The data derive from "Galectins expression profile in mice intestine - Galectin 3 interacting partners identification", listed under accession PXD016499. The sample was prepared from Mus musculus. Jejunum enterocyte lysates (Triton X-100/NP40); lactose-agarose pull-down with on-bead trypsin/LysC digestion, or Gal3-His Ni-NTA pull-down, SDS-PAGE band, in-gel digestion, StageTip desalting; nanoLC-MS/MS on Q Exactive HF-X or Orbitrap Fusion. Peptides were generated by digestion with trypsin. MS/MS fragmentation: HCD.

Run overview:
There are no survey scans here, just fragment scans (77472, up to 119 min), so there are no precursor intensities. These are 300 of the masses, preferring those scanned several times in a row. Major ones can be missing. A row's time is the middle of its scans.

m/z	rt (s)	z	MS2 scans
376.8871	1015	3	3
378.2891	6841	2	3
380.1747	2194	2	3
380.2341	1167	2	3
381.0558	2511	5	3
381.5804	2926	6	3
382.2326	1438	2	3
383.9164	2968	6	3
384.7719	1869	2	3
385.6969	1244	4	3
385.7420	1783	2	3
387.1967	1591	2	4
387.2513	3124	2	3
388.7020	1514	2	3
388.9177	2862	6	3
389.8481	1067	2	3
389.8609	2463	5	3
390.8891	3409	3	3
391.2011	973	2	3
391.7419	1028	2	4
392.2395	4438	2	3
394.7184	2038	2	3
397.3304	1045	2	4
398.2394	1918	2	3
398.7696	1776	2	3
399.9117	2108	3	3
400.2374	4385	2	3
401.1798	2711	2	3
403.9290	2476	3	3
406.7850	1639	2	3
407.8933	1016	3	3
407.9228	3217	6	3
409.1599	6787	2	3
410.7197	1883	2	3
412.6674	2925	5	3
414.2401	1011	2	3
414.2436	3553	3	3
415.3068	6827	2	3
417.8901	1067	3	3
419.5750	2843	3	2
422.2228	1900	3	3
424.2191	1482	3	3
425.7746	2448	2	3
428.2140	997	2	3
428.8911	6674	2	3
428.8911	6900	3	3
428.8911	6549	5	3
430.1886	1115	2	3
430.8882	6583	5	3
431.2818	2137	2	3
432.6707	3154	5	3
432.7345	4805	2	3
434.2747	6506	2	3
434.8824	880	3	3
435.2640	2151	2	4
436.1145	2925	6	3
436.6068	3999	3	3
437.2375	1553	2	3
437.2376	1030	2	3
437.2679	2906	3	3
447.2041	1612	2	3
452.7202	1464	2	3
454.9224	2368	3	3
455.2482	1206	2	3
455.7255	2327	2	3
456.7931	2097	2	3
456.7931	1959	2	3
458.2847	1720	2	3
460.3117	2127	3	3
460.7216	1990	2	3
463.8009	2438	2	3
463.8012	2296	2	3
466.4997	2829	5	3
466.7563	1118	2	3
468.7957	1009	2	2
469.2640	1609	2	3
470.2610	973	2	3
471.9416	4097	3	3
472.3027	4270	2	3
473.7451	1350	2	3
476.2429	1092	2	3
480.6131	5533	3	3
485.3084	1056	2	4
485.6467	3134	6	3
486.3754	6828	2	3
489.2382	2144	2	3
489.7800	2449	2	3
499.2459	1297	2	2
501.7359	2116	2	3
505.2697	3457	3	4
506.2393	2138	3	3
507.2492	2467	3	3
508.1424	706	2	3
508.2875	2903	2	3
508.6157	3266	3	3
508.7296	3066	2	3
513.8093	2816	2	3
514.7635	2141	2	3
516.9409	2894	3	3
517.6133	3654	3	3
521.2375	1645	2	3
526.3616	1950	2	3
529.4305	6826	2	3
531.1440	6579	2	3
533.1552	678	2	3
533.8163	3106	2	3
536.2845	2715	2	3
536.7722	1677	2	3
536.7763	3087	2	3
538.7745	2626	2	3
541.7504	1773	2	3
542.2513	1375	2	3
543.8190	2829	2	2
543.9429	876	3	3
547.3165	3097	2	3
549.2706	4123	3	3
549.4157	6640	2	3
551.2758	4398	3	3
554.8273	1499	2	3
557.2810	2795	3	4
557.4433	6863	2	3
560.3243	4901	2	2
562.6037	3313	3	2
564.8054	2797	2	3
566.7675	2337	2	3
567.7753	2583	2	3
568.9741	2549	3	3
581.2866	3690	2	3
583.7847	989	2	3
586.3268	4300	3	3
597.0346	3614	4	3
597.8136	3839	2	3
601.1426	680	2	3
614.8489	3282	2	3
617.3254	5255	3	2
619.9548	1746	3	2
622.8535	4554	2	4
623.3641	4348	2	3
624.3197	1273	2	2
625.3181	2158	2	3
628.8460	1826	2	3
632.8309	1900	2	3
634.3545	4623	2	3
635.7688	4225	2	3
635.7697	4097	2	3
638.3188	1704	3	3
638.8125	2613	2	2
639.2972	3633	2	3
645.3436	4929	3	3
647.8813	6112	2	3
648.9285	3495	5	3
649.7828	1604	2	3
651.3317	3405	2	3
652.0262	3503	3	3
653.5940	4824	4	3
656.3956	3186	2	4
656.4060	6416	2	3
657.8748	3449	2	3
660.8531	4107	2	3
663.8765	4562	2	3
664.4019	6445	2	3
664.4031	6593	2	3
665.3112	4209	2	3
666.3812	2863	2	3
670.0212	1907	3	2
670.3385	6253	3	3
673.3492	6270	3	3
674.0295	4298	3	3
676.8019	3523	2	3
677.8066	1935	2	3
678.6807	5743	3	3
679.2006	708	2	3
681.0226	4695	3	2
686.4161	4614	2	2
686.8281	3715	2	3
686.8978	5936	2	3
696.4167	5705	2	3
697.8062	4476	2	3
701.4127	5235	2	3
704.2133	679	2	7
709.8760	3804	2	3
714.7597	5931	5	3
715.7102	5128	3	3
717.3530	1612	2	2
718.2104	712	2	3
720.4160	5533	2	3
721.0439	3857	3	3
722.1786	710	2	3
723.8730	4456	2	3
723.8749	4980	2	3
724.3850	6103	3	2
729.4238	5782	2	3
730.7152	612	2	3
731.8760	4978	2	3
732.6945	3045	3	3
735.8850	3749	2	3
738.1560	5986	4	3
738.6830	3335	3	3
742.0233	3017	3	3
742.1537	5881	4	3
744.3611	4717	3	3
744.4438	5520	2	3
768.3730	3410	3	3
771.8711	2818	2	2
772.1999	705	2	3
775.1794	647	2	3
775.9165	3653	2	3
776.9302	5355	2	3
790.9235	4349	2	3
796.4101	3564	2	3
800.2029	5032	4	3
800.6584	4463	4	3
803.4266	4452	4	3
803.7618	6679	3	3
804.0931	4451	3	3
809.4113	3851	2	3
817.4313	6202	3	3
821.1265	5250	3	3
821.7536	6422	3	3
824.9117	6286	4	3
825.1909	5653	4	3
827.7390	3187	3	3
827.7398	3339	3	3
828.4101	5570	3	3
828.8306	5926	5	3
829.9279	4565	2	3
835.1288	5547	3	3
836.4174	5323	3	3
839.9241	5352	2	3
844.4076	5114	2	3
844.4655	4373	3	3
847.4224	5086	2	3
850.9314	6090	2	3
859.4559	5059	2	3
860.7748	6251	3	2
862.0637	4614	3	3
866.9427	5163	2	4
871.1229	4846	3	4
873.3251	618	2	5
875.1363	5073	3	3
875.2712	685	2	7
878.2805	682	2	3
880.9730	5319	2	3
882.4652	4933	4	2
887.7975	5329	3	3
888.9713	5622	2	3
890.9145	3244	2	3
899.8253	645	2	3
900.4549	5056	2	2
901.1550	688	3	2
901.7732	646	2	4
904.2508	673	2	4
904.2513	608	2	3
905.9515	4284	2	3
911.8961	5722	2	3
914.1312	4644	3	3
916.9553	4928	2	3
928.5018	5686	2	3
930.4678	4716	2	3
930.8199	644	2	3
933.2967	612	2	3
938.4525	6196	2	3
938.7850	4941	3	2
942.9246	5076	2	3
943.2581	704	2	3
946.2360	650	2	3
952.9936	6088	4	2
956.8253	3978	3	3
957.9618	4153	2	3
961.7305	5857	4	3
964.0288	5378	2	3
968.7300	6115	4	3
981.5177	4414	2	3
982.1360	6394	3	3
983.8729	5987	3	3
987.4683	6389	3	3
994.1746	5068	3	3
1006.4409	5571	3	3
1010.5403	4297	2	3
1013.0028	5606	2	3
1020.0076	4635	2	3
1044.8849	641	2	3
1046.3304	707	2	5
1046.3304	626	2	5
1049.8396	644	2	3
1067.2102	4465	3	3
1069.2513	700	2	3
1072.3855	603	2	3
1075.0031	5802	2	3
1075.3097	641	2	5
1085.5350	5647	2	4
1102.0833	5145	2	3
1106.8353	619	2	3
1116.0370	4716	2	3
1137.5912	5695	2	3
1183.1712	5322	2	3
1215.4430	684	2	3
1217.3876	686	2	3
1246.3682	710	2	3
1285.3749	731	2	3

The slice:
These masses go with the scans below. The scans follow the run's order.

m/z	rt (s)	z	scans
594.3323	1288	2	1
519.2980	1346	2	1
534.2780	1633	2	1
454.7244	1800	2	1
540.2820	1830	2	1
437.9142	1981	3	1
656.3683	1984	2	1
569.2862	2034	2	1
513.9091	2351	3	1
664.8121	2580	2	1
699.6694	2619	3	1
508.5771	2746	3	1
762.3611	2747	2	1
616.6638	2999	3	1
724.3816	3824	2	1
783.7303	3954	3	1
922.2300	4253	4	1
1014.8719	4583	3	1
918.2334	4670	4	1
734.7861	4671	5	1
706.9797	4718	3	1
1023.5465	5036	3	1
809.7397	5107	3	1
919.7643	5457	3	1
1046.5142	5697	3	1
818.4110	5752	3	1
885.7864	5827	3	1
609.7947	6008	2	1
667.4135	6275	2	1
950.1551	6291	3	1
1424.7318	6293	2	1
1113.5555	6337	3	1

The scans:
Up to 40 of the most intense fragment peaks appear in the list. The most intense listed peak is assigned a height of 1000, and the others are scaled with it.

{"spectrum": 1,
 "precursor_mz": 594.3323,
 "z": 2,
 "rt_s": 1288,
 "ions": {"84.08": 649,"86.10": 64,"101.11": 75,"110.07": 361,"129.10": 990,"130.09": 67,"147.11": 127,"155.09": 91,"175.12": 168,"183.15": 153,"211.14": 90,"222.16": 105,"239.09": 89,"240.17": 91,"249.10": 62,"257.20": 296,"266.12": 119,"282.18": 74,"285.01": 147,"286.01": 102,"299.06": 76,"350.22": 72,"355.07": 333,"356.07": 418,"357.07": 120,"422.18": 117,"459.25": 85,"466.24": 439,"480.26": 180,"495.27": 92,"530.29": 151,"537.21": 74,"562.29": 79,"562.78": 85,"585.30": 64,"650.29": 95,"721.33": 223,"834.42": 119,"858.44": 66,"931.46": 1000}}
Interpretation: KKPLALDC(cam)SR
Assignment confidence: near certain
Alternatives: none
Fragment matches: immonium K-NH3 at 84.08 | immonium L/I at 86.10 | a1 at 101.11 | y1 at 175.12 | b2-NH3 at 240.17 | b2 at 257.20 | internal PLA at 282.18 | y3 at 422.18 | y8++ at 466.24 | y9++ at 530.29 | y4 at 537.21 | y5 at 650.29 | y6 at 721.33 | y7 at 834.42 | y8 at 931.46

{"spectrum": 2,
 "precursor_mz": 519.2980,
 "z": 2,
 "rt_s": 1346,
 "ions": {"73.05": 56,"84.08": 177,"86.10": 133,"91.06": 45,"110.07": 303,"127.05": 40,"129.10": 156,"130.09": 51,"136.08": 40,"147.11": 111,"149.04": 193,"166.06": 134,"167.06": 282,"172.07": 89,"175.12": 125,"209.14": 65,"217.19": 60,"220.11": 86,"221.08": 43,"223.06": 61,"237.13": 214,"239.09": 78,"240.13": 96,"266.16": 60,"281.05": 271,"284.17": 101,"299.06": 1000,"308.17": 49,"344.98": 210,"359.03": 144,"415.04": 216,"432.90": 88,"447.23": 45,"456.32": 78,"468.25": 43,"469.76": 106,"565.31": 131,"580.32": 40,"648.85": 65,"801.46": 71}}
Interpretation: VHAALVYHK
Assignment confidence: near certain
Alternatives: none
Fragment matches: immonium K-NH3 at 84.08 | immonium L/I at 86.10 | immonium H at 110.07 | y1-H2O at 129.10 | y1-NH3 at 130.09 | immonium Y at 136.08 | y1 at 147.11 | a2 at 209.14 | b2 at 237.13 | y2-H2O at 266.16 | y2 at 284.17 | b3 at 308.17 | y3 at 447.23 | y8++ at 469.76 | y7 at 801.46

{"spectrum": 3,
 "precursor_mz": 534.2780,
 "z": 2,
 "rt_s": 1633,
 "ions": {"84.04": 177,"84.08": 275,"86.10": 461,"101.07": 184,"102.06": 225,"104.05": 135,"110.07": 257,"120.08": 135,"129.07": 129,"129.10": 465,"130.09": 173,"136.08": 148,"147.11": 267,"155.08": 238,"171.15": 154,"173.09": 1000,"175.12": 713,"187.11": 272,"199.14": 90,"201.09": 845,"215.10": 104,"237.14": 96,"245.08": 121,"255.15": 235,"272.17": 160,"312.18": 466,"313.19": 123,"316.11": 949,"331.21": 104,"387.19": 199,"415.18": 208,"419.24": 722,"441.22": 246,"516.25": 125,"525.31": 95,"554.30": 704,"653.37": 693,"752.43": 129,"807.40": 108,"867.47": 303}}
Interpretation: AEDVVLEHR
Assignment confidence: near certain
Alternatives: none
Fragment matches: immonium E-H2O at 84.04 | immonium L/I at 86.10 | immonium E at 102.06 | immonium H at 110.07 | internal VV-CO at 171.15 | a2 at 173.09 | y1 at 175.12 | internal DV-CO at 187.11 | internal VV at 199.14 | b2 at 201.09 | internal DV at 215.10 | internal ED at 245.08 | y2 at 312.18 | b3 at 316.11 | a4 at 387.19 | b4 at 415.18 | y3 at 441.22 | y4 at 554.30 | y5 at 653.37 | y6 at 752.43 | y7 at 867.47

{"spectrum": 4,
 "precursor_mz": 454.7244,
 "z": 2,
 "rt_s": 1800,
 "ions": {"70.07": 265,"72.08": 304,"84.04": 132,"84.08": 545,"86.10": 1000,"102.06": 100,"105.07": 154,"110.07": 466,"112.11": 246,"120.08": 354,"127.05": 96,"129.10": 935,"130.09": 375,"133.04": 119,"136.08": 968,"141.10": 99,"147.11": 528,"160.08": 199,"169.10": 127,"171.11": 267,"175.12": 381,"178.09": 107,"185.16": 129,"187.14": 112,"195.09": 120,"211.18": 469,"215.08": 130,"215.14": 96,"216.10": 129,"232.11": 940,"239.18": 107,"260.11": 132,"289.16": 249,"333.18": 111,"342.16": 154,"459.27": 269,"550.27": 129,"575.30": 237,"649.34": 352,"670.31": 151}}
Interpretation: C(cam)VVFNNR
Assignment confidence: very likely
Alternatives: none
Fragment matches: immonium V at 72.08 | immonium F at 120.08 | a1 at 133.04 | y1 at 175.12 | a2 at 232.11 | b2 at 260.11 | y2 at 289.16 | y4 at 550.27 | y5 at 649.34

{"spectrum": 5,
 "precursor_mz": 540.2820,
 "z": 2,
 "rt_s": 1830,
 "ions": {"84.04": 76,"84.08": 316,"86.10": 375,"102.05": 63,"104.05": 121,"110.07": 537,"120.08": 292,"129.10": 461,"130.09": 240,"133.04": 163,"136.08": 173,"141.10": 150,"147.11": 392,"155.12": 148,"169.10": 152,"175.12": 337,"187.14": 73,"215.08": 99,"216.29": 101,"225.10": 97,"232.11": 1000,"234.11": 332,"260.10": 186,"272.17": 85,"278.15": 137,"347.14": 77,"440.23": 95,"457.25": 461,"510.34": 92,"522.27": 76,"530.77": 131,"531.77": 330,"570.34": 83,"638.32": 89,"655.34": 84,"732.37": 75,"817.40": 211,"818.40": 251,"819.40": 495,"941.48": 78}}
Interpretation: (+26)-KATQEAFMK
Assignment confidence: long shot
Alternatives: none
Fragment matches: immonium E-H2O at 84.04 | immonium K-NH3 at 84.08 | immonium E at 102.05 | immonium M at 104.05 | immonium F at 120.08 | y1-H2O at 129.10 | y1-NH3 at 130.09 | y1 at 147.11 | b1 at 155.12 | y2 at 278.15 | precursor-NH3++ at 531.77 | b6-NH3 at 638.32 | b6 at 655.34

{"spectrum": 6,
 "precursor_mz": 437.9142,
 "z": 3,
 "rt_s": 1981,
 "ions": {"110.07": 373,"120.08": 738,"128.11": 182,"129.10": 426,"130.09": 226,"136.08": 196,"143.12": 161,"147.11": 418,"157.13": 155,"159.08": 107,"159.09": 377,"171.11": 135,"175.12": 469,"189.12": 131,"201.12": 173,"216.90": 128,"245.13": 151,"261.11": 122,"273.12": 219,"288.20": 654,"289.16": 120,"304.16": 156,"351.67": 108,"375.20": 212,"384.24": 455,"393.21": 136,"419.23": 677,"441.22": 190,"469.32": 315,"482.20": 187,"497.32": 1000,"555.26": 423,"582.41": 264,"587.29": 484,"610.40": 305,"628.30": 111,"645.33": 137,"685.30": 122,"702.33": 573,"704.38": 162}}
Interpretation: RGVALIFNHER
Assignment confidence: near certain
Alternatives: none
Fragment matches: immonium H at 110.07 | immonium F at 120.08 | internal VA-CO at 143.12 | internal VA at 171.11 | y1 at 175.12 | y2 at 304.16 | y5++ at 351.67 | internal IFN at 375.20 | b4 at 384.24 | y3 at 441.22 | a5 at 469.32 | b5 at 497.32 | y4 at 555.26 | a6 at 582.41 | b6 at 610.40 | y5-NH3 at 685.30 | y5 at 702.33

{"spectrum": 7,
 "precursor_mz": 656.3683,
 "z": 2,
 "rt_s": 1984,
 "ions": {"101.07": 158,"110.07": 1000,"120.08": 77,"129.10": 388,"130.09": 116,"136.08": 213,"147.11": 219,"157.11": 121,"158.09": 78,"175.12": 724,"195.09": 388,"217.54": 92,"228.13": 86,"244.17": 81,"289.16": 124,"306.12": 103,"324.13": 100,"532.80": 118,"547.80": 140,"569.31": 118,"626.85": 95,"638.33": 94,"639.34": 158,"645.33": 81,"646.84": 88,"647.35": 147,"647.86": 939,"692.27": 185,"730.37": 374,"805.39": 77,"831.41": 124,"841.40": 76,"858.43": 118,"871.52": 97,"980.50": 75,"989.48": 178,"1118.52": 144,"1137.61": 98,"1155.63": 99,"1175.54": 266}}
Interpretation: RGVALIFNHER
Assignment confidence: very likely
Alternatives: none
Fragment matches: immonium H at 110.07 | immonium F at 120.08 | y1-H2O at 157.11 | y1-NH3 at 158.09 | y1 at 175.12 | internal GVA at 228.13 | b10++ at 569.31 | precursor-H2O++ at 647.35 | precursor-NH3++ at 647.86 | b8 at 871.52 | b10 at 1137.61 | y10 at 1155.63
Further peaks fit a co-eluting peptide: HGESAWNLENR (2+), giving b2 at 195.09 | y2 at 289.16 | b3 at 324.13 | y5 at 645.33 | y6 at 831.41 | y8 at 989.48 | y9 at 1118.52 | y10 at 1175.54

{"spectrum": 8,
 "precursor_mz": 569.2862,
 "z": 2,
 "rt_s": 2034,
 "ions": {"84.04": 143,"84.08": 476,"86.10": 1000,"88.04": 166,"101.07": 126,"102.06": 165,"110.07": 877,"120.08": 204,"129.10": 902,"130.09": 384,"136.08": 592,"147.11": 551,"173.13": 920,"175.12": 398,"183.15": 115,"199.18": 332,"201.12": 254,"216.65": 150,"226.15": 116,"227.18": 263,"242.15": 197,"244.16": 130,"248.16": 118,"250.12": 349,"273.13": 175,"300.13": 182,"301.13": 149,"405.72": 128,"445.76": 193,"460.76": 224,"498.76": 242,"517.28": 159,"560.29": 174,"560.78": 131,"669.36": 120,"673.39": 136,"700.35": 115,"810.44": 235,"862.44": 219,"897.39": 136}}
Interpretation: (+26)-DWHRPC(cam)LK
Assignment confidence: likely
Alternatives: none
Fragment matches: immonium K-NH3 at 84.08 | immonium L/I at 86.10 | immonium D at 88.04 | immonium H at 110.07 | y1-H2O at 129.10 | y1-NH3 at 130.09 | y1 at 147.11 | a2 at 300.13 | y6++ at 405.72 | y7++ at 498.76 | y4 at 517.28 | precursor-NH3++ at 560.78 | y5 at 673.39 | y6 at 810.44

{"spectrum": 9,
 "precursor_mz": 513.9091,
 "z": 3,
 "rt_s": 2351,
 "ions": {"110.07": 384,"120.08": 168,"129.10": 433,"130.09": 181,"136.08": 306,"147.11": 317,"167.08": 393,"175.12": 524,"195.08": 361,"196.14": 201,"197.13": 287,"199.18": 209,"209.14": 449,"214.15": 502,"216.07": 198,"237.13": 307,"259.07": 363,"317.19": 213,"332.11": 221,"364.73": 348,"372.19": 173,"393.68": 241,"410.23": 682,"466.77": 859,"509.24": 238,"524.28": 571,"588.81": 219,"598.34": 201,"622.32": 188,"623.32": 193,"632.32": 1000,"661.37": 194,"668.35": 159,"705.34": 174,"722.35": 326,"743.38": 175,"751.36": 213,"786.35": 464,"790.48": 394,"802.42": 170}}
Interpretation: EM(ox)SEDLPYEVRR
Assignment confidence: near certain
Alternatives: none
Fragment matches: immonium Y at 136.08 | y1 at 175.12 | b2-H2O at 259.07 | internal SED at 332.11 | y6++ at 410.23 | y7++ at 466.77 | y8++ at 524.28 | y9++ at 588.81 | y10++ at 632.32 | y6-NH3 at 802.42

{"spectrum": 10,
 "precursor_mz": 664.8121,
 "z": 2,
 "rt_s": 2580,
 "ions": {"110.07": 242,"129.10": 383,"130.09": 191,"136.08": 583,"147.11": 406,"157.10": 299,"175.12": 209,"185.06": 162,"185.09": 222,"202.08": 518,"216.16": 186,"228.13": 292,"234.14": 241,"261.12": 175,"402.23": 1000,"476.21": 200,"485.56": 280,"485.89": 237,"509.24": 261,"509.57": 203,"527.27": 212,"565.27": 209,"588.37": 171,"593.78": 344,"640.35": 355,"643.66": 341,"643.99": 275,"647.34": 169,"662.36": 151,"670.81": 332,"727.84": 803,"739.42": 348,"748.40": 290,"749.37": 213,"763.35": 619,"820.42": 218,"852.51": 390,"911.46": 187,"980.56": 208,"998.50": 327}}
Interpretation: SNESYC(cam)SLQIK
Assignment confidence: near certain
Alternatives: none
Fragment matches: y1-H2O at 129.10 | y1-NH3 at 130.09 | immonium Y at 136.08 | y1 at 147.11 | b2-NH3 at 185.06 | b2 at 202.08 | y5 at 588.37 | y6 at 748.40 | y7 at 911.46 | y8 at 998.50
Further peaks fit a co-eluting peptide: SPYQLVLQHSR (2+), giving y1 at 175.12 | b2 at 185.09 | b4 at 476.21 | y4 at 527.27 | y5 at 640.35 | y6 at 739.42 | y7 at 852.51 | y8 at 980.56

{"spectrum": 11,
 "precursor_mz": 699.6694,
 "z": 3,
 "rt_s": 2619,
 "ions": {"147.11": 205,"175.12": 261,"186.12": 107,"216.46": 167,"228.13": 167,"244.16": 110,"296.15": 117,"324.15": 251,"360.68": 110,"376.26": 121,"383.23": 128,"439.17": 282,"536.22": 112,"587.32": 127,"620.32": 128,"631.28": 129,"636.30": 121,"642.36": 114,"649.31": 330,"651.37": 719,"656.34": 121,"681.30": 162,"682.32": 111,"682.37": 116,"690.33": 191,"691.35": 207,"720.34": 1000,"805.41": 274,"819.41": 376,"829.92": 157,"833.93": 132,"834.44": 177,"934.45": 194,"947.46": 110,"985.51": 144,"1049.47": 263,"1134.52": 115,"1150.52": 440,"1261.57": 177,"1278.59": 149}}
Interpretation: HWDPLAVQTDEGQEDKTK
Assignment confidence: near certain
Alternatives: none
Fragment matches: y1 at 147.11 | internal VQ at 228.13 | a2 at 296.15 | b2 at 324.15 | b6++ at 360.68 | y3 at 376.26 | b3 at 439.17 | b4 at 536.22 | y5 at 620.32 | y11-NH3++ at 631.28 | b5 at 649.31 | b6 at 720.34 | y7 at 805.41 | b7 at 819.41 | y15++ at 829.92 | y8 at 934.45 | y9 at 1049.47 | y10 at 1150.52 | y11 at 1278.59

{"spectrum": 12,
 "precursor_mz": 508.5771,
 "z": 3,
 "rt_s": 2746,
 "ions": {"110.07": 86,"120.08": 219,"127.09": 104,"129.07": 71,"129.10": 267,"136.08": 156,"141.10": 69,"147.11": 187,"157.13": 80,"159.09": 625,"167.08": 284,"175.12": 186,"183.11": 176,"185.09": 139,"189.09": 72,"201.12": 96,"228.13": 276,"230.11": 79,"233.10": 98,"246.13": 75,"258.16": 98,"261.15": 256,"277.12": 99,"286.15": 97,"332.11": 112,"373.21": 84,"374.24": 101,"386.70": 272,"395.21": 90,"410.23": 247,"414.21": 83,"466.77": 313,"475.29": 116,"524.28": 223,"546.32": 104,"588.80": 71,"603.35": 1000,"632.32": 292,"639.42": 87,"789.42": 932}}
Relative to scan 9, the neutral mass is about 16.00 Da lighter. Recurring here: scan 9's y1, y6++, y7++, y8++, y9++ and y10++.
Interpretation: EMSEDLPYEVRR
Assignment confidence: near certain
Alternatives: none
Fragment matches: immonium Y at 136.08 | y1 at 175.12 | a2 at 233.10 | y6++ at 410.23 | y7++ at 466.77 | y8++ at 524.28 | y9++ at 588.80 | y10++ at 632.32
Further peaks fit a co-eluting peptide: GAVWGATLNK (2+), giving b2 at 129.07 | y1 at 147.11 | b3 at 228.13 | y2 at 261.15 | y3 at 374.24 | b4 at 414.21 | y4 at 475.29 | y5 at 546.32 | y6 at 603.35 | y7 at 789.42

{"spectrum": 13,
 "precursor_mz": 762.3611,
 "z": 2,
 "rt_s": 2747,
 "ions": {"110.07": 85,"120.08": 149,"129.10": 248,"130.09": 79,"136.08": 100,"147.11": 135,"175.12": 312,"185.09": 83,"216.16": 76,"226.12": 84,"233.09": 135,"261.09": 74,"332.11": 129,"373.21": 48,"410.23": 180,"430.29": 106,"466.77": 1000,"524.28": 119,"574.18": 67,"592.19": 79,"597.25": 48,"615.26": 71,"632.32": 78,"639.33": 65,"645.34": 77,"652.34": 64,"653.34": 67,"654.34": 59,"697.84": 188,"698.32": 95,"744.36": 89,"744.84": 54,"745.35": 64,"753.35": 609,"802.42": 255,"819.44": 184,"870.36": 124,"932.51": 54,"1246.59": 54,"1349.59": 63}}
Same neutral mass as scan 12, at another charge and at about the same time. Shared peaks include scan 12's y1, y6++, y7++, y8++ and y10++.
Interpretation: EMSEDLPYEVRR
Assignment confidence: near certain
Alternatives: none
Fragment matches: immonium Y at 136.08 | y1 at 175.12 | a2 at 233.09 | b2 at 261.09 | internal SED at 332.11 | y6++ at 410.23 | y3 at 430.29 | y7++ at 466.77 | y8++ at 524.28 | b5-H2O at 574.18 | b5 at 592.19 | y10++ at 632.32 | internal PYEVR at 645.34 | y11++ at 697.84 | precursor-H2O++ at 753.35 | y6-NH3 at 802.42 | y6 at 819.44 | y7 at 932.51 | y10-NH3 at 1246.59 | b11 at 1349.59

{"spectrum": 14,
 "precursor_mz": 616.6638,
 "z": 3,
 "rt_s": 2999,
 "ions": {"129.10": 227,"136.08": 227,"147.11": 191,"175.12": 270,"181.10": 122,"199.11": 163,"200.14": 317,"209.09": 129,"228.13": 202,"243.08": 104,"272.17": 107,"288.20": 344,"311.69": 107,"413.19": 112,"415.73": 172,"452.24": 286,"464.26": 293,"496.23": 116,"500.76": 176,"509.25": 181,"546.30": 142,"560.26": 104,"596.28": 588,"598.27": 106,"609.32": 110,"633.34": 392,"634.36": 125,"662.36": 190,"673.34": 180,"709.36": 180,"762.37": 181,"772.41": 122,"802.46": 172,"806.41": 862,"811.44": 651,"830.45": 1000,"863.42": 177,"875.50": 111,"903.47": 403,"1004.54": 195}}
Interpretation: EPPSLRPAPPPISGGGYR
Assignment confidence: very likely
Alternatives: none
Fragment matches: immonium Y at 136.08 | y1 at 175.12 | a2 at 199.11 | b2-H2O at 209.09 | b8-H2O++ at 415.73 | y9++ at 452.24 | b9-H2O++ at 464.26 | y10++ at 500.76 | y5 at 509.25 | y6 at 596.28 | b6-H2O at 662.36 | y7 at 709.36 | y8 at 806.41 | y16++ at 811.44 | b8-H2O at 830.45 | y9 at 903.47

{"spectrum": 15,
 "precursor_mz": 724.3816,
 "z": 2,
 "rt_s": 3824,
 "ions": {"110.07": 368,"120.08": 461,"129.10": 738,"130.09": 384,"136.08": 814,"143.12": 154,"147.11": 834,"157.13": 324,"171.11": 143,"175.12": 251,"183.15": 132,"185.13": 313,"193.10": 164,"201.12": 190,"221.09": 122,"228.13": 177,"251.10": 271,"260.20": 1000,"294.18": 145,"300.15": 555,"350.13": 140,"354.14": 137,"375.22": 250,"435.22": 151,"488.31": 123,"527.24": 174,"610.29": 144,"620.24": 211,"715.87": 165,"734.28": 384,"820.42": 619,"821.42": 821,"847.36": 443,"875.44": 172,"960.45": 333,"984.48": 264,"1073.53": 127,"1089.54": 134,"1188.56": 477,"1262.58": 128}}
Interpretation: (pyro)-QNQEHNILLDIK
Assignment confidence: near certain
Alternatives: none
Fragment matches: immonium H at 110.07 | y1-H2O at 129.10 | y1-NH3 at 130.09 | y1 at 147.11 | internal NI at 228.13 | y2 at 260.20 | b3 at 354.14 | y3 at 375.22 | y4 at 488.31 | b5 at 620.24 | precursor-NH3++ at 715.87 | b6 at 734.28 | b7 at 847.36 | b8 at 960.45 | b9 at 1073.53 | b10 at 1188.56

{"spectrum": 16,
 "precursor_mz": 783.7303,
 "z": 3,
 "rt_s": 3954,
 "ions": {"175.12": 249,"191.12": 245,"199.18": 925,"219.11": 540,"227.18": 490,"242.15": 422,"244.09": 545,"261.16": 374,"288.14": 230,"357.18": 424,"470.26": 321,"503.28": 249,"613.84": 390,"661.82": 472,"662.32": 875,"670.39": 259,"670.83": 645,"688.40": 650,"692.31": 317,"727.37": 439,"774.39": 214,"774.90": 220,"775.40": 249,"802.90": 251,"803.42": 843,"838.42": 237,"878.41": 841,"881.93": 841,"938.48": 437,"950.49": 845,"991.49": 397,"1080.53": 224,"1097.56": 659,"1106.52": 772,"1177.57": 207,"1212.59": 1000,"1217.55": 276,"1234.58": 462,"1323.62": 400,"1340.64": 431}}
Interpretation: SVTWISAGVAEAGHLEGHC(cam)LVR
Assignment confidence: very likely
Alternatives: none
Fragment matches: y1 at 175.12 | b7-H2O at 727.37 | y14++ at 774.39 | y15++ at 802.90 | y16++ at 838.42 | y17++ at 881.93 | y18++ at 938.48 | y10 at 1177.57

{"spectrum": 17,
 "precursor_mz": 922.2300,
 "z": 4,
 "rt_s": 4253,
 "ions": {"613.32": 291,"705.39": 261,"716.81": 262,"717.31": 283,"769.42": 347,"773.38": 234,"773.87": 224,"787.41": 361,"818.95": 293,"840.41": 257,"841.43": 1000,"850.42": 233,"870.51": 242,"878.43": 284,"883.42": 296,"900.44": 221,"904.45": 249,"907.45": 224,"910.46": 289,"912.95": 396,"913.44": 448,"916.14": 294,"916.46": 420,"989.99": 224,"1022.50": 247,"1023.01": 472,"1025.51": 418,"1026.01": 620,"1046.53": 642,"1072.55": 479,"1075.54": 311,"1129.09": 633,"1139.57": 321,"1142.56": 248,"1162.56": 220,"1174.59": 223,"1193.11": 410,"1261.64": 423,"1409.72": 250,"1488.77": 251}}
Interpretation: KQSKPVTTPEEIAQVATISANGDKDIGNIISDAM(ox)K
Assignment confidence: toss-up
Alternatives: none
Fragment matches: b11++ at 613.32 | b13++ at 705.39 | b14++ at 769.42 | b15++ at 818.95 | b8 at 870.51 | y8 at 907.45 | y19++ at 989.99 | y20++ at 1025.51 | y20++ M+1 at 1026.01 | y23++ at 1174.59

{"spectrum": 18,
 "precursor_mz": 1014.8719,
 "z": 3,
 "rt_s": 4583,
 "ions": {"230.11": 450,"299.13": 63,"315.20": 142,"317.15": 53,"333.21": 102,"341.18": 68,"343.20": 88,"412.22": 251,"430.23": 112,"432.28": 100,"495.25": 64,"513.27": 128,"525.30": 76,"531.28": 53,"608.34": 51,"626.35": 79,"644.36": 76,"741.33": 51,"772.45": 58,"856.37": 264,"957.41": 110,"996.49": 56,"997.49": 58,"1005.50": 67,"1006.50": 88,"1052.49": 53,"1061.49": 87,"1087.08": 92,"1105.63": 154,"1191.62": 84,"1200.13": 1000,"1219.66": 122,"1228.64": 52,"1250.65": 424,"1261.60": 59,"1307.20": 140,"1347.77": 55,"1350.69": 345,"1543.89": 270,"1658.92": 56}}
Interpretation: TGAISLTPEGSQELDPVKNPSYNLVVSVK
Assignment confidence: very likely
Alternatives: none
Fragment matches: b3 at 230.11 | internal NPS at 299.13 | y3-H2O at 315.20 | y3 at 333.21 | b4 at 343.20 | b5-H2O at 412.22 | b5 at 430.23 | y4 at 432.28 | b6-H2O at 525.30 | b7-H2O at 626.35 | b7 at 644.36 | y14++ at 772.45 | b11-H2O at 996.49 | b11-H2O M+1 at 997.49 | y20++ at 1087.08 | y10 at 1105.63 | y22-NH3++ at 1191.62 | y22++ at 1200.13 | y11 at 1219.66 | y23++ at 1250.65 | y24++ at 1307.20 | y12 at 1347.77 | y25++ at 1350.69 | y14 at 1543.89 | y15 at 1658.92

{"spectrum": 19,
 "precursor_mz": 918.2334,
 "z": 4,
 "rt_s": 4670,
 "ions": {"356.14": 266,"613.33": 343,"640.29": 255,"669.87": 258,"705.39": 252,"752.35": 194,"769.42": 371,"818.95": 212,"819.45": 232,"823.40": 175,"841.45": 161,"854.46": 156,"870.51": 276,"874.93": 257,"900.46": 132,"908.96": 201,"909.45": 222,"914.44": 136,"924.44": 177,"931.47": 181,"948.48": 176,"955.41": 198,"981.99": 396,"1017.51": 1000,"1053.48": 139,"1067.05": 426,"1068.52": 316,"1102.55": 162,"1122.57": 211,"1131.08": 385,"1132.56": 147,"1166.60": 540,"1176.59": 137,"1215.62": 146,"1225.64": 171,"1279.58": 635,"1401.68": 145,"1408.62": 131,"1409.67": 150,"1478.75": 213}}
Interpretation: KQSKPVTTPEEIAQVATISANGDKDIGNIISDAMK
Assignment confidence: very likely
Alternatives: none
Fragment matches: internal PEE at 356.14 | b11++ at 613.33 | b12++ at 669.87 | b13++ at 705.39 | b14++ at 769.42 | b15++ at 818.95 | b15++ M+1 at 819.45 | b16++ at 854.46 | b8 at 870.51 | y17++ at 874.93 | y18++ at 931.47 | y9 at 948.48 | y19++ at 981.99 | y20++ at 1017.51 | y21++ at 1067.05 | y22-NH3++ at 1122.57 | y22++ at 1131.08 | y23++ at 1166.60 | y11 at 1176.59 | b11 at 1225.64

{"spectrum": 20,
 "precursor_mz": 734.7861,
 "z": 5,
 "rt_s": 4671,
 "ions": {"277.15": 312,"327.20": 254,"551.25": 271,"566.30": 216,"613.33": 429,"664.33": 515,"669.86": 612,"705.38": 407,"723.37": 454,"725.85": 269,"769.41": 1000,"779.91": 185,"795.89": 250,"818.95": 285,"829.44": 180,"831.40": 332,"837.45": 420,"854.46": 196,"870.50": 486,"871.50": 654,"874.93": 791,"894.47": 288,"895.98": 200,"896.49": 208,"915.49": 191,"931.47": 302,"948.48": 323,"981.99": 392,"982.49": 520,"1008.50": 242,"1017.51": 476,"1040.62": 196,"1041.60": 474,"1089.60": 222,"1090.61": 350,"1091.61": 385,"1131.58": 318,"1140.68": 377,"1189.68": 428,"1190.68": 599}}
The same neutral mass as scan 19, in a different charge state and at about the same time. The peaks in common include scan 19's b14++, b15++, b16++, y9, y17++, y18++, y19++ and y20++.
Interpretation: KQSKPVTTPEEIAQVATISANGDKDIGNIISDAMK
Assignment confidence: very likely
Alternatives: none
Fragment matches: y5 at 551.25 | b11++ at 613.33 | y6 at 664.33 | b12++ at 669.86 | b13++ at 705.38 | b14++ at 769.41 | y15++ at 795.89 | b15++ at 818.95 | y16++ at 831.40 | b16++ at 854.46 | b8 at 870.50 | y17++ at 874.93 | b17-H2O++ at 895.98 | y18++ at 931.47 | y9 at 948.48 | y19++ at 981.99 | y19++ M+1 at 982.49 | y20-H2O++ at 1008.50 | y20++ at 1017.51 | b33+++ at 1131.58

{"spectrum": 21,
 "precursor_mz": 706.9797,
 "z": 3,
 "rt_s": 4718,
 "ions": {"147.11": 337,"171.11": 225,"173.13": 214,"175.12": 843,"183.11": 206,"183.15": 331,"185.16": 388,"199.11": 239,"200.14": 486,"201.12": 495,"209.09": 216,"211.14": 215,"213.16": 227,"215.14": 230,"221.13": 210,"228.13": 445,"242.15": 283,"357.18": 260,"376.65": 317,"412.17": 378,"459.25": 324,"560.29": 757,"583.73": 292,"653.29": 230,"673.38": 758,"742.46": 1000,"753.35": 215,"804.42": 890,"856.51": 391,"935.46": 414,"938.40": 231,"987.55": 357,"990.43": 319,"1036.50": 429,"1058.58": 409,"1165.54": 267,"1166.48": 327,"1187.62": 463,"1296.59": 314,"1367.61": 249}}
Interpretation: (ac)-PSQMEHAMETMMLTFHR
Assignment confidence: near certain
Alternatives: none
Fragment matches: y1 at 175.12 | a2 at 199.11 | b2-H2O at 209.09 | internal LT at 215.14 | b6++ at 376.65 | b7++ at 412.17 | y3 at 459.25 | y4 at 560.29 | b10-H2O++ at 583.73 | y5 at 673.38 | y6 at 804.42 | y7 at 935.46 | y15-NH3++ at 938.40 | y16++ at 990.43 | y8 at 1036.50 | y9 at 1165.54 | y10 at 1296.59

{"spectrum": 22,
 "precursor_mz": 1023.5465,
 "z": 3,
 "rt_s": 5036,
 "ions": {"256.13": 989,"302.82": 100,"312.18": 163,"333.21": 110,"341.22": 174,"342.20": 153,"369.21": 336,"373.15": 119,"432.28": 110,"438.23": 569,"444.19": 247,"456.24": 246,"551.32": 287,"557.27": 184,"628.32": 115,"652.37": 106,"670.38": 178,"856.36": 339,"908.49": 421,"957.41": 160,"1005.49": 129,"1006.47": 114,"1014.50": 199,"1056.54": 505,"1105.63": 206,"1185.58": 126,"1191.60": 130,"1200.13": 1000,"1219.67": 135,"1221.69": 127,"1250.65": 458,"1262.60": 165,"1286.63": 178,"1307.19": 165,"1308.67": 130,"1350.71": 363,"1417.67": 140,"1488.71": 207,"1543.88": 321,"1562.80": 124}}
Interpretation: (+26)-TGAISLTPEGSQELDPVKNPSYNLVVSVK
Assignment confidence: toss-up
Alternatives: none
Fragment matches: b3 at 256.13 | y3 at 333.21 | a4 at 341.22 | b4 at 369.21 | y4 at 432.28 | b5-H2O at 438.23 | b5 at 456.24 | b6-H2O at 551.32 | b7-H2O at 652.37 | b7 at 670.38 | y10 at 1105.63 | y22-NH3++ at 1191.60 | y22++ at 1200.13 | y11 at 1219.67 | y23++ at 1250.65 | y24++ at 1307.19 | y25++ at 1350.71 | y14 at 1543.88

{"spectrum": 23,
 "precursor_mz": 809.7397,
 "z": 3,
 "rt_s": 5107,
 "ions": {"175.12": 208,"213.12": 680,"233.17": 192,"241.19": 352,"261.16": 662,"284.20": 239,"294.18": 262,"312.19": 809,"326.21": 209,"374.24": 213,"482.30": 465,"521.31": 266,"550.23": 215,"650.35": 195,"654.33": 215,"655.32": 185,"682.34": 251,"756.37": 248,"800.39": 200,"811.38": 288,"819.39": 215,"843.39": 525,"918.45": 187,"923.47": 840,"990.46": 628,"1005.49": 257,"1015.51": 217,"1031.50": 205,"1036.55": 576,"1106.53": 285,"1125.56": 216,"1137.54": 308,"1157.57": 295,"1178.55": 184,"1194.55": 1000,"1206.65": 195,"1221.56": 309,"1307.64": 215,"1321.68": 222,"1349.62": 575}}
Interpretation: IGNNFM(ox)DGLKDGIILC(cam)EFINK
Assignment confidence: very likely
Alternatives: none
Fragment matches: y2 at 261.16 | internal GII at 284.20 | y3 at 374.24 | y4 at 521.31 | internal LC(cam)EF at 550.23 | y5 at 650.35 | y7 at 923.47 | y8 at 1036.55 | b10 at 1106.53 | y20-CH4SO++ at 1125.56 | y20++ at 1157.57 | y10 at 1206.65 | b11 at 1221.56 | y11 at 1321.68

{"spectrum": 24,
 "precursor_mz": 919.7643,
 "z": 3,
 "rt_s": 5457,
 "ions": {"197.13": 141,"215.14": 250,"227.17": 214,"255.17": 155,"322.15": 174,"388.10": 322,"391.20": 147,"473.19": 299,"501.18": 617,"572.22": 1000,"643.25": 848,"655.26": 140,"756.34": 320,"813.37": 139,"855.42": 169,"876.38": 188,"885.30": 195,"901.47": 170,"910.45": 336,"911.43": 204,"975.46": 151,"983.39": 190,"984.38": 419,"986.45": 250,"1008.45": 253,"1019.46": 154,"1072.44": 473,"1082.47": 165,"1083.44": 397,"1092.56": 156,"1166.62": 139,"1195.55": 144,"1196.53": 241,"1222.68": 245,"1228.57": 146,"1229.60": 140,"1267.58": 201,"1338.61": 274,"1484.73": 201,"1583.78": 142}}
Interpretation: TIEDDLVSALVQAGC(cam)IPENHGTDM(ox)R
Assignment confidence: toss-up
Alternatives: none
Fragment matches: b2-H2O at 197.13 | b2 at 215.14 | y2 at 322.15 | b8-H2O at 855.42 | y18++ at 986.45 | y9-CH4SO at 1008.45 | y9 at 1072.44

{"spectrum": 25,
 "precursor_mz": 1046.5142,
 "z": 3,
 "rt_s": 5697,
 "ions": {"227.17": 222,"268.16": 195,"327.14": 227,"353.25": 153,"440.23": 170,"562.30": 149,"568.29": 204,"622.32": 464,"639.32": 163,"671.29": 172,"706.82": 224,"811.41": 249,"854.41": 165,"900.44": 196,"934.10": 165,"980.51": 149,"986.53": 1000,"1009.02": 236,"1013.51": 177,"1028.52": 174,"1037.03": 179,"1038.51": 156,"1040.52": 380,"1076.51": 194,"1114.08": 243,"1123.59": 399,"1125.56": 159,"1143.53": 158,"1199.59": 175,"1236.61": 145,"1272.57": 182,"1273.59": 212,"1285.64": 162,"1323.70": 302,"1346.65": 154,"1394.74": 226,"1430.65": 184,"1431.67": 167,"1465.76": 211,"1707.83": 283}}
Interpretation: (ac)-HFLQATGC(cam)SVESALEAASLHPAQMLGLEK
Assignment confidence: likely
Alternatives: none
Fragment matches: b2 at 327.14 | b3 at 440.23 | y10++ at 562.30 | b4 at 568.29 | b5 at 639.32 | b12-H2O++ at 671.29 | b13-H2O++ at 706.82 | y9 at 986.53 | precursor-H2O+++ at 1040.52 | b20++ at 1076.51 | y10 at 1123.59 | b10 at 1143.53 | y23++ at 1199.59 | b11 at 1272.57 | y25++ at 1285.64 | y12 at 1323.70 | b25++ at 1346.65 | y13 at 1394.74 | b13 at 1430.65 | y14 at 1465.76

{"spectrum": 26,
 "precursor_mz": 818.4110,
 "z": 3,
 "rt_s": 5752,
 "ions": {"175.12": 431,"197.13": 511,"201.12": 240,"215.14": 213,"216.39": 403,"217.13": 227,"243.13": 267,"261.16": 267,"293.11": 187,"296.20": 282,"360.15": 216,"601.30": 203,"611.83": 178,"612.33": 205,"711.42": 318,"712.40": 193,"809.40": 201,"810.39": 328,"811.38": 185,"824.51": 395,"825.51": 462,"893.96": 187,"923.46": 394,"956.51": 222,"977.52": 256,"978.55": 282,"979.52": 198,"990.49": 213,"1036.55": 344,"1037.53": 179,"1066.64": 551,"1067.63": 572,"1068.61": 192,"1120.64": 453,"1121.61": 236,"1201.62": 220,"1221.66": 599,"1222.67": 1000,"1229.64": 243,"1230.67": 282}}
Interpretation: (+26)-IGNNFM(ox)DGLKDGIILC(cam)EFINK
Assignment confidence: long shot
Alternatives: none
Fragment matches: b2 at 197.13 | y2 at 261.16 | y6 at 810.39 | y7 at 923.46 | y8 at 1036.55

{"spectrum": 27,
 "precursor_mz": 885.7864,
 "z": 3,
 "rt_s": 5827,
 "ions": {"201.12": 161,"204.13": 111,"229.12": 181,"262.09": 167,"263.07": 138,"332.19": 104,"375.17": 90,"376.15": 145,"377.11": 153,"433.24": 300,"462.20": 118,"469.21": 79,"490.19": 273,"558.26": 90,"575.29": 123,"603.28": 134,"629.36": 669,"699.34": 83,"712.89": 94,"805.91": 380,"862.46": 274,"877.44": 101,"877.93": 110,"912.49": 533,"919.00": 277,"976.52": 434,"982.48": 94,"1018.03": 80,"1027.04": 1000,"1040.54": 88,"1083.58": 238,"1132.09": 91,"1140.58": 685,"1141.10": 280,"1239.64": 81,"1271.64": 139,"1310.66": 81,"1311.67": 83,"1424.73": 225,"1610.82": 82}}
Interpretation: IDM(ox)NLTDLLGELQRDPWPVTQGK
Assignment confidence: near certain
Alternatives: none
Fragment matches: a2 at 201.12 | y2 at 204.13 | b2 at 229.12 | internal M(ox)N at 262.09 | internal DM(ox) at 263.07 | y3 at 332.19 | internal M(ox)NL at 375.17 | b3 at 376.15 | internal DM(ox)N at 377.11 | y4 at 433.24 | a4 at 462.20 | b4 at 490.19 | a5 at 575.29 | b5 at 603.28 | y6 at 629.36 | y12++ at 712.89 | y14++ at 805.91 | y15++ at 862.46 | y8 at 912.49 | y16++ at 919.00 | y17++ at 976.52 | y18-H2O++ at 1018.03 | y18++ at 1027.04 | y19++ at 1083.58 | y20-NH3++ at 1132.09 | y22-CH4SO++ at 1239.64 | y22++ at 1271.64 | y11 at 1311.67 | y14 at 1610.82

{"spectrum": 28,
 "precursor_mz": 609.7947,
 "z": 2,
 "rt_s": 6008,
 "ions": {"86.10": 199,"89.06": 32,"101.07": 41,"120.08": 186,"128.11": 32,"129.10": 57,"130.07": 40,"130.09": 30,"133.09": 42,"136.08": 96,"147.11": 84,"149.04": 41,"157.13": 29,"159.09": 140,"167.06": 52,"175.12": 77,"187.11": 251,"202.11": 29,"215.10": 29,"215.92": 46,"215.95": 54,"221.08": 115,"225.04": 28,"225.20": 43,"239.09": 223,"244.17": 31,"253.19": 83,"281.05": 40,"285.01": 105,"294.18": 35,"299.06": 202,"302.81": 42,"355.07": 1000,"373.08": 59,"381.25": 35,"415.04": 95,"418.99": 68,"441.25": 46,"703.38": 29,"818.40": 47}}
Interpretation: DVWDYVFFK
Assignment confidence: near certain
Alternatives: none
Fragment matches: immonium F at 120.08 | y1-H2O at 129.10 | y1-NH3 at 130.09 | immonium Y at 136.08 | y1 at 147.11 | immonium W at 159.09 | a2 at 187.11 | b2 at 215.10 | y2 at 294.18 | y3 at 441.25 | y5 at 703.38 | y6 at 818.40

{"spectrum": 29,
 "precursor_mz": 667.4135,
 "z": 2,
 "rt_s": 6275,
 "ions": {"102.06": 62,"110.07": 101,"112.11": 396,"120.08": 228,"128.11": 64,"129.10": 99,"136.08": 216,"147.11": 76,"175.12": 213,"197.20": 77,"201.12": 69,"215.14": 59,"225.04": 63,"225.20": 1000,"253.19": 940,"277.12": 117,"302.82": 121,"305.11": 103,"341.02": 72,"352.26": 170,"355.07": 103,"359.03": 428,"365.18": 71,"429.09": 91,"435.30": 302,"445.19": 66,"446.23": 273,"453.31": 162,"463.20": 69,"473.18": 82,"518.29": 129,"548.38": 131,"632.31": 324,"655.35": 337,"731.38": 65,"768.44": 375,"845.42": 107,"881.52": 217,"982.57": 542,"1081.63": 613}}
Interpretation: (+26)-ILVTLLHTLER
Assignment confidence: very likely
Alternatives: none
Fragment matches: immonium E at 102.06 | immonium H at 110.07 | a1 at 112.11 | y1 at 175.12 | internal VT at 201.12 | internal TL at 215.14 | a2 at 225.20 | b2 at 253.19 | b3 at 352.26 | b4-H2O at 435.30 | b4 at 453.31 | y4 at 518.29 | b5-H2O at 548.38 | y5 at 655.35 | y6 at 768.44 | y7 at 881.52 | y8 at 982.57 | y9 at 1081.63

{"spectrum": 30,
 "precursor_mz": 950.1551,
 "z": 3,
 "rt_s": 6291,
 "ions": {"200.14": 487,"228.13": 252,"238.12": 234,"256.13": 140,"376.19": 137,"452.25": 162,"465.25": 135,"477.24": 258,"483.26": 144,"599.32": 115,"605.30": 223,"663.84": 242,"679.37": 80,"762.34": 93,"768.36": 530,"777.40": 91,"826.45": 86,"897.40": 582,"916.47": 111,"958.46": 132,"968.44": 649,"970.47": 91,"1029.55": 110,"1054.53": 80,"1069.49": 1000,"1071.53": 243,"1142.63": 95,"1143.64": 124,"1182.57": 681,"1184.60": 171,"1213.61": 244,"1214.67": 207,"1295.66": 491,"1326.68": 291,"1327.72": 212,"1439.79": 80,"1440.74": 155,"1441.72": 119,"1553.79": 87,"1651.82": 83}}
Interpretation: NLPSAPVFGNSIENILLTAEYQTSNR
Assignment confidence: near certain
Alternatives: none
Fragment matches: a2 at 200.14 | b2 at 228.13 | internal PSA-H2O at 238.12 | internal PSA at 256.13 | y3 at 376.19 | internal PSAPV at 452.25 | b5-H2O at 465.25 | y4 at 477.24 | b5 at 483.26 | internal PSAPVF at 599.32 | y5 at 605.30 | b7 at 679.37 | y6 at 768.36 | b8 at 826.45 | y7 at 897.40 | y8 at 968.44 | y9 at 1069.49 | y10 at 1182.57 | y11 at 1295.66 | b13 at 1326.68 | b15 at 1553.79 | y14 at 1651.82

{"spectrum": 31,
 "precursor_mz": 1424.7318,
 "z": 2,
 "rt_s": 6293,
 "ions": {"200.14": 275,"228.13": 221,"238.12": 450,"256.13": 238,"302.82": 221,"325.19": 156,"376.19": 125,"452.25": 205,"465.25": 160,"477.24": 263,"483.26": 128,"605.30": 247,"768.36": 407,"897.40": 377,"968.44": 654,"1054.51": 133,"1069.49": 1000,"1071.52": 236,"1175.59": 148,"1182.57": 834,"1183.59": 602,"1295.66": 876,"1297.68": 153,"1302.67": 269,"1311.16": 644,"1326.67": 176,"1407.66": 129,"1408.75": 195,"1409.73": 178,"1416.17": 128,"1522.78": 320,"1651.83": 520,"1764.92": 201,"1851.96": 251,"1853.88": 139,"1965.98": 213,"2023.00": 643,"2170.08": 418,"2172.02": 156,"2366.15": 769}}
The same neutral mass as scan 30, at another charge and at about the same time. Shared peaks include scan 30's y5, y6, y7, y8, y9, y10, y11 and y14.
Interpretation: NLPSAPVFGNSIENILLTAEYQTSNR
Assignment confidence: near certain
Alternatives: none
Fragment matches: a2 at 200.14 | b2 at 228.13 | internal PSA-H2O at 238.12 | internal PSA at 256.13 | b3 at 325.19 | y3 at 376.19 | internal PSAPV at 452.25 | b5-H2O at 465.25 | y4 at 477.24 | b5 at 483.26 | y5 at 605.30 | y6 at 768.36 | y7 at 897.40 | y8 at 968.44 | y9 at 1069.49 | y10 at 1182.57 | y21++ at 1183.59 | y11 at 1295.66 | y24-NH3++ at 1302.67 | y24++ at 1311.16 | b13 at 1326.67 | y12 at 1408.75 | y13 at 1522.78 | y14 at 1651.83 | y15 at 1764.92 | y16 at 1851.96 | y17 at 1965.98 | y18 at 2023.00 | y19 at 2170.08

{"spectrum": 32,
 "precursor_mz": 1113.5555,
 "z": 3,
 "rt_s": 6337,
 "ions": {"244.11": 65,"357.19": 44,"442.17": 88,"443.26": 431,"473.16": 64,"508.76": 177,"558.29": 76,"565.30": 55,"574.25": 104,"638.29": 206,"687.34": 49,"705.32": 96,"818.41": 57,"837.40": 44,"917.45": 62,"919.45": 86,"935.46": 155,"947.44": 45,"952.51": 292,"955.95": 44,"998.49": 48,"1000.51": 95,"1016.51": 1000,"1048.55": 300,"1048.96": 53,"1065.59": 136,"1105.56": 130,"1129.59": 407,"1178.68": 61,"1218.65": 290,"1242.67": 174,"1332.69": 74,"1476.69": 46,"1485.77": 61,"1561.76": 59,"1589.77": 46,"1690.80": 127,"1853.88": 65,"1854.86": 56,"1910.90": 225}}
Interpretation: LHDVEHVLIDVGTGYYVEKTAEDAKDFFK
Assignment confidence: toss-up
Alternatives: none
Fragment matches: y14-NH3++ at 837.40 | y16-NH3++ at 947.44 | y16++ at 955.95 | b14 at 1485.77 | y14 at 1690.80 | y15 at 1853.88 | y16 at 1910.90

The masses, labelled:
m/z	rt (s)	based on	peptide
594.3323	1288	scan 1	KKPLALDC(cam)SR
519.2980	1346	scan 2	VHAALVYHK
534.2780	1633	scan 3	AEDVVLEHR
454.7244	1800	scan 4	C(cam)VVFNNR
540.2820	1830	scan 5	(+26)-KATQEAFMK (only a guess)
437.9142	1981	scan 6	RGVALIFNHER
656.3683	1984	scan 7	RGVALIFNHER
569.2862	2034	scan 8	(+26)-DWHRPC(cam)LK (uncertain)
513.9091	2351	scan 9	EM(ox)SEDLPYEVRR
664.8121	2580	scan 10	SNESYC(cam)SLQIK
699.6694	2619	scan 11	HWDPLAVQTDEGQEDKTK
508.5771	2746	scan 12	EMSEDLPYEVRR
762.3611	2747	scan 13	EMSEDLPYEVRR
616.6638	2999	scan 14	EPPSLRPAPPPISGGGYR
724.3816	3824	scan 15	(pyro)-QNQEHNILLDIK
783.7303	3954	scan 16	SVTWISAGVAEAGHLEGHC(cam)LVR
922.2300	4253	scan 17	KQSKPVTTPEEIAQVATISANGDKDIGNIISDAM(ox)K (uncertain)
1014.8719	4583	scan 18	TGAISLTPEGSQELDPVKNPSYNLVVSVK
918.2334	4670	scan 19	KQSKPVTTPEEIAQVATISANGDKDIGNIISDAMK
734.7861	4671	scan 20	KQSKPVTTPEEIAQVATISANGDKDIGNIISDAMK
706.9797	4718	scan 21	(ac)-PSQMEHAMETMMLTFHR
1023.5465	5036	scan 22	(+26)-TGAISLTPEGSQELDPVKNPSYNLVVSVK (only a guess)
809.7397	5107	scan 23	IGNNFM(ox)DGLKDGIILC(cam)EFINK
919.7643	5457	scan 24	TIEDDLVSALVQAGC(cam)IPENHGTDM(ox)R (uncertain)
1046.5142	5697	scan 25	(ac)-HFLQATGC(cam)SVESALEAASLHPAQMLGLEK (uncertain)
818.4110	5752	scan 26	(+26)-IGNNFM(ox)DGLKDGIILC(cam)EFINK (only a guess)
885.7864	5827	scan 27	IDM(ox)NLTDLLGELQRDPWPVTQGK
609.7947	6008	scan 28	DVWDYVFFK
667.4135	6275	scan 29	(+26)-ILVTLLHTLER
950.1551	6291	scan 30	NLPSAPVFGNSIENILLTAEYQTSNR
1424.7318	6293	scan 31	NLPSAPVFGNSIENILLTAEYQTSNR
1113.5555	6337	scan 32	LHDVEHVLIDVGTGYYVEKTAEDAKDFFK (uncertain)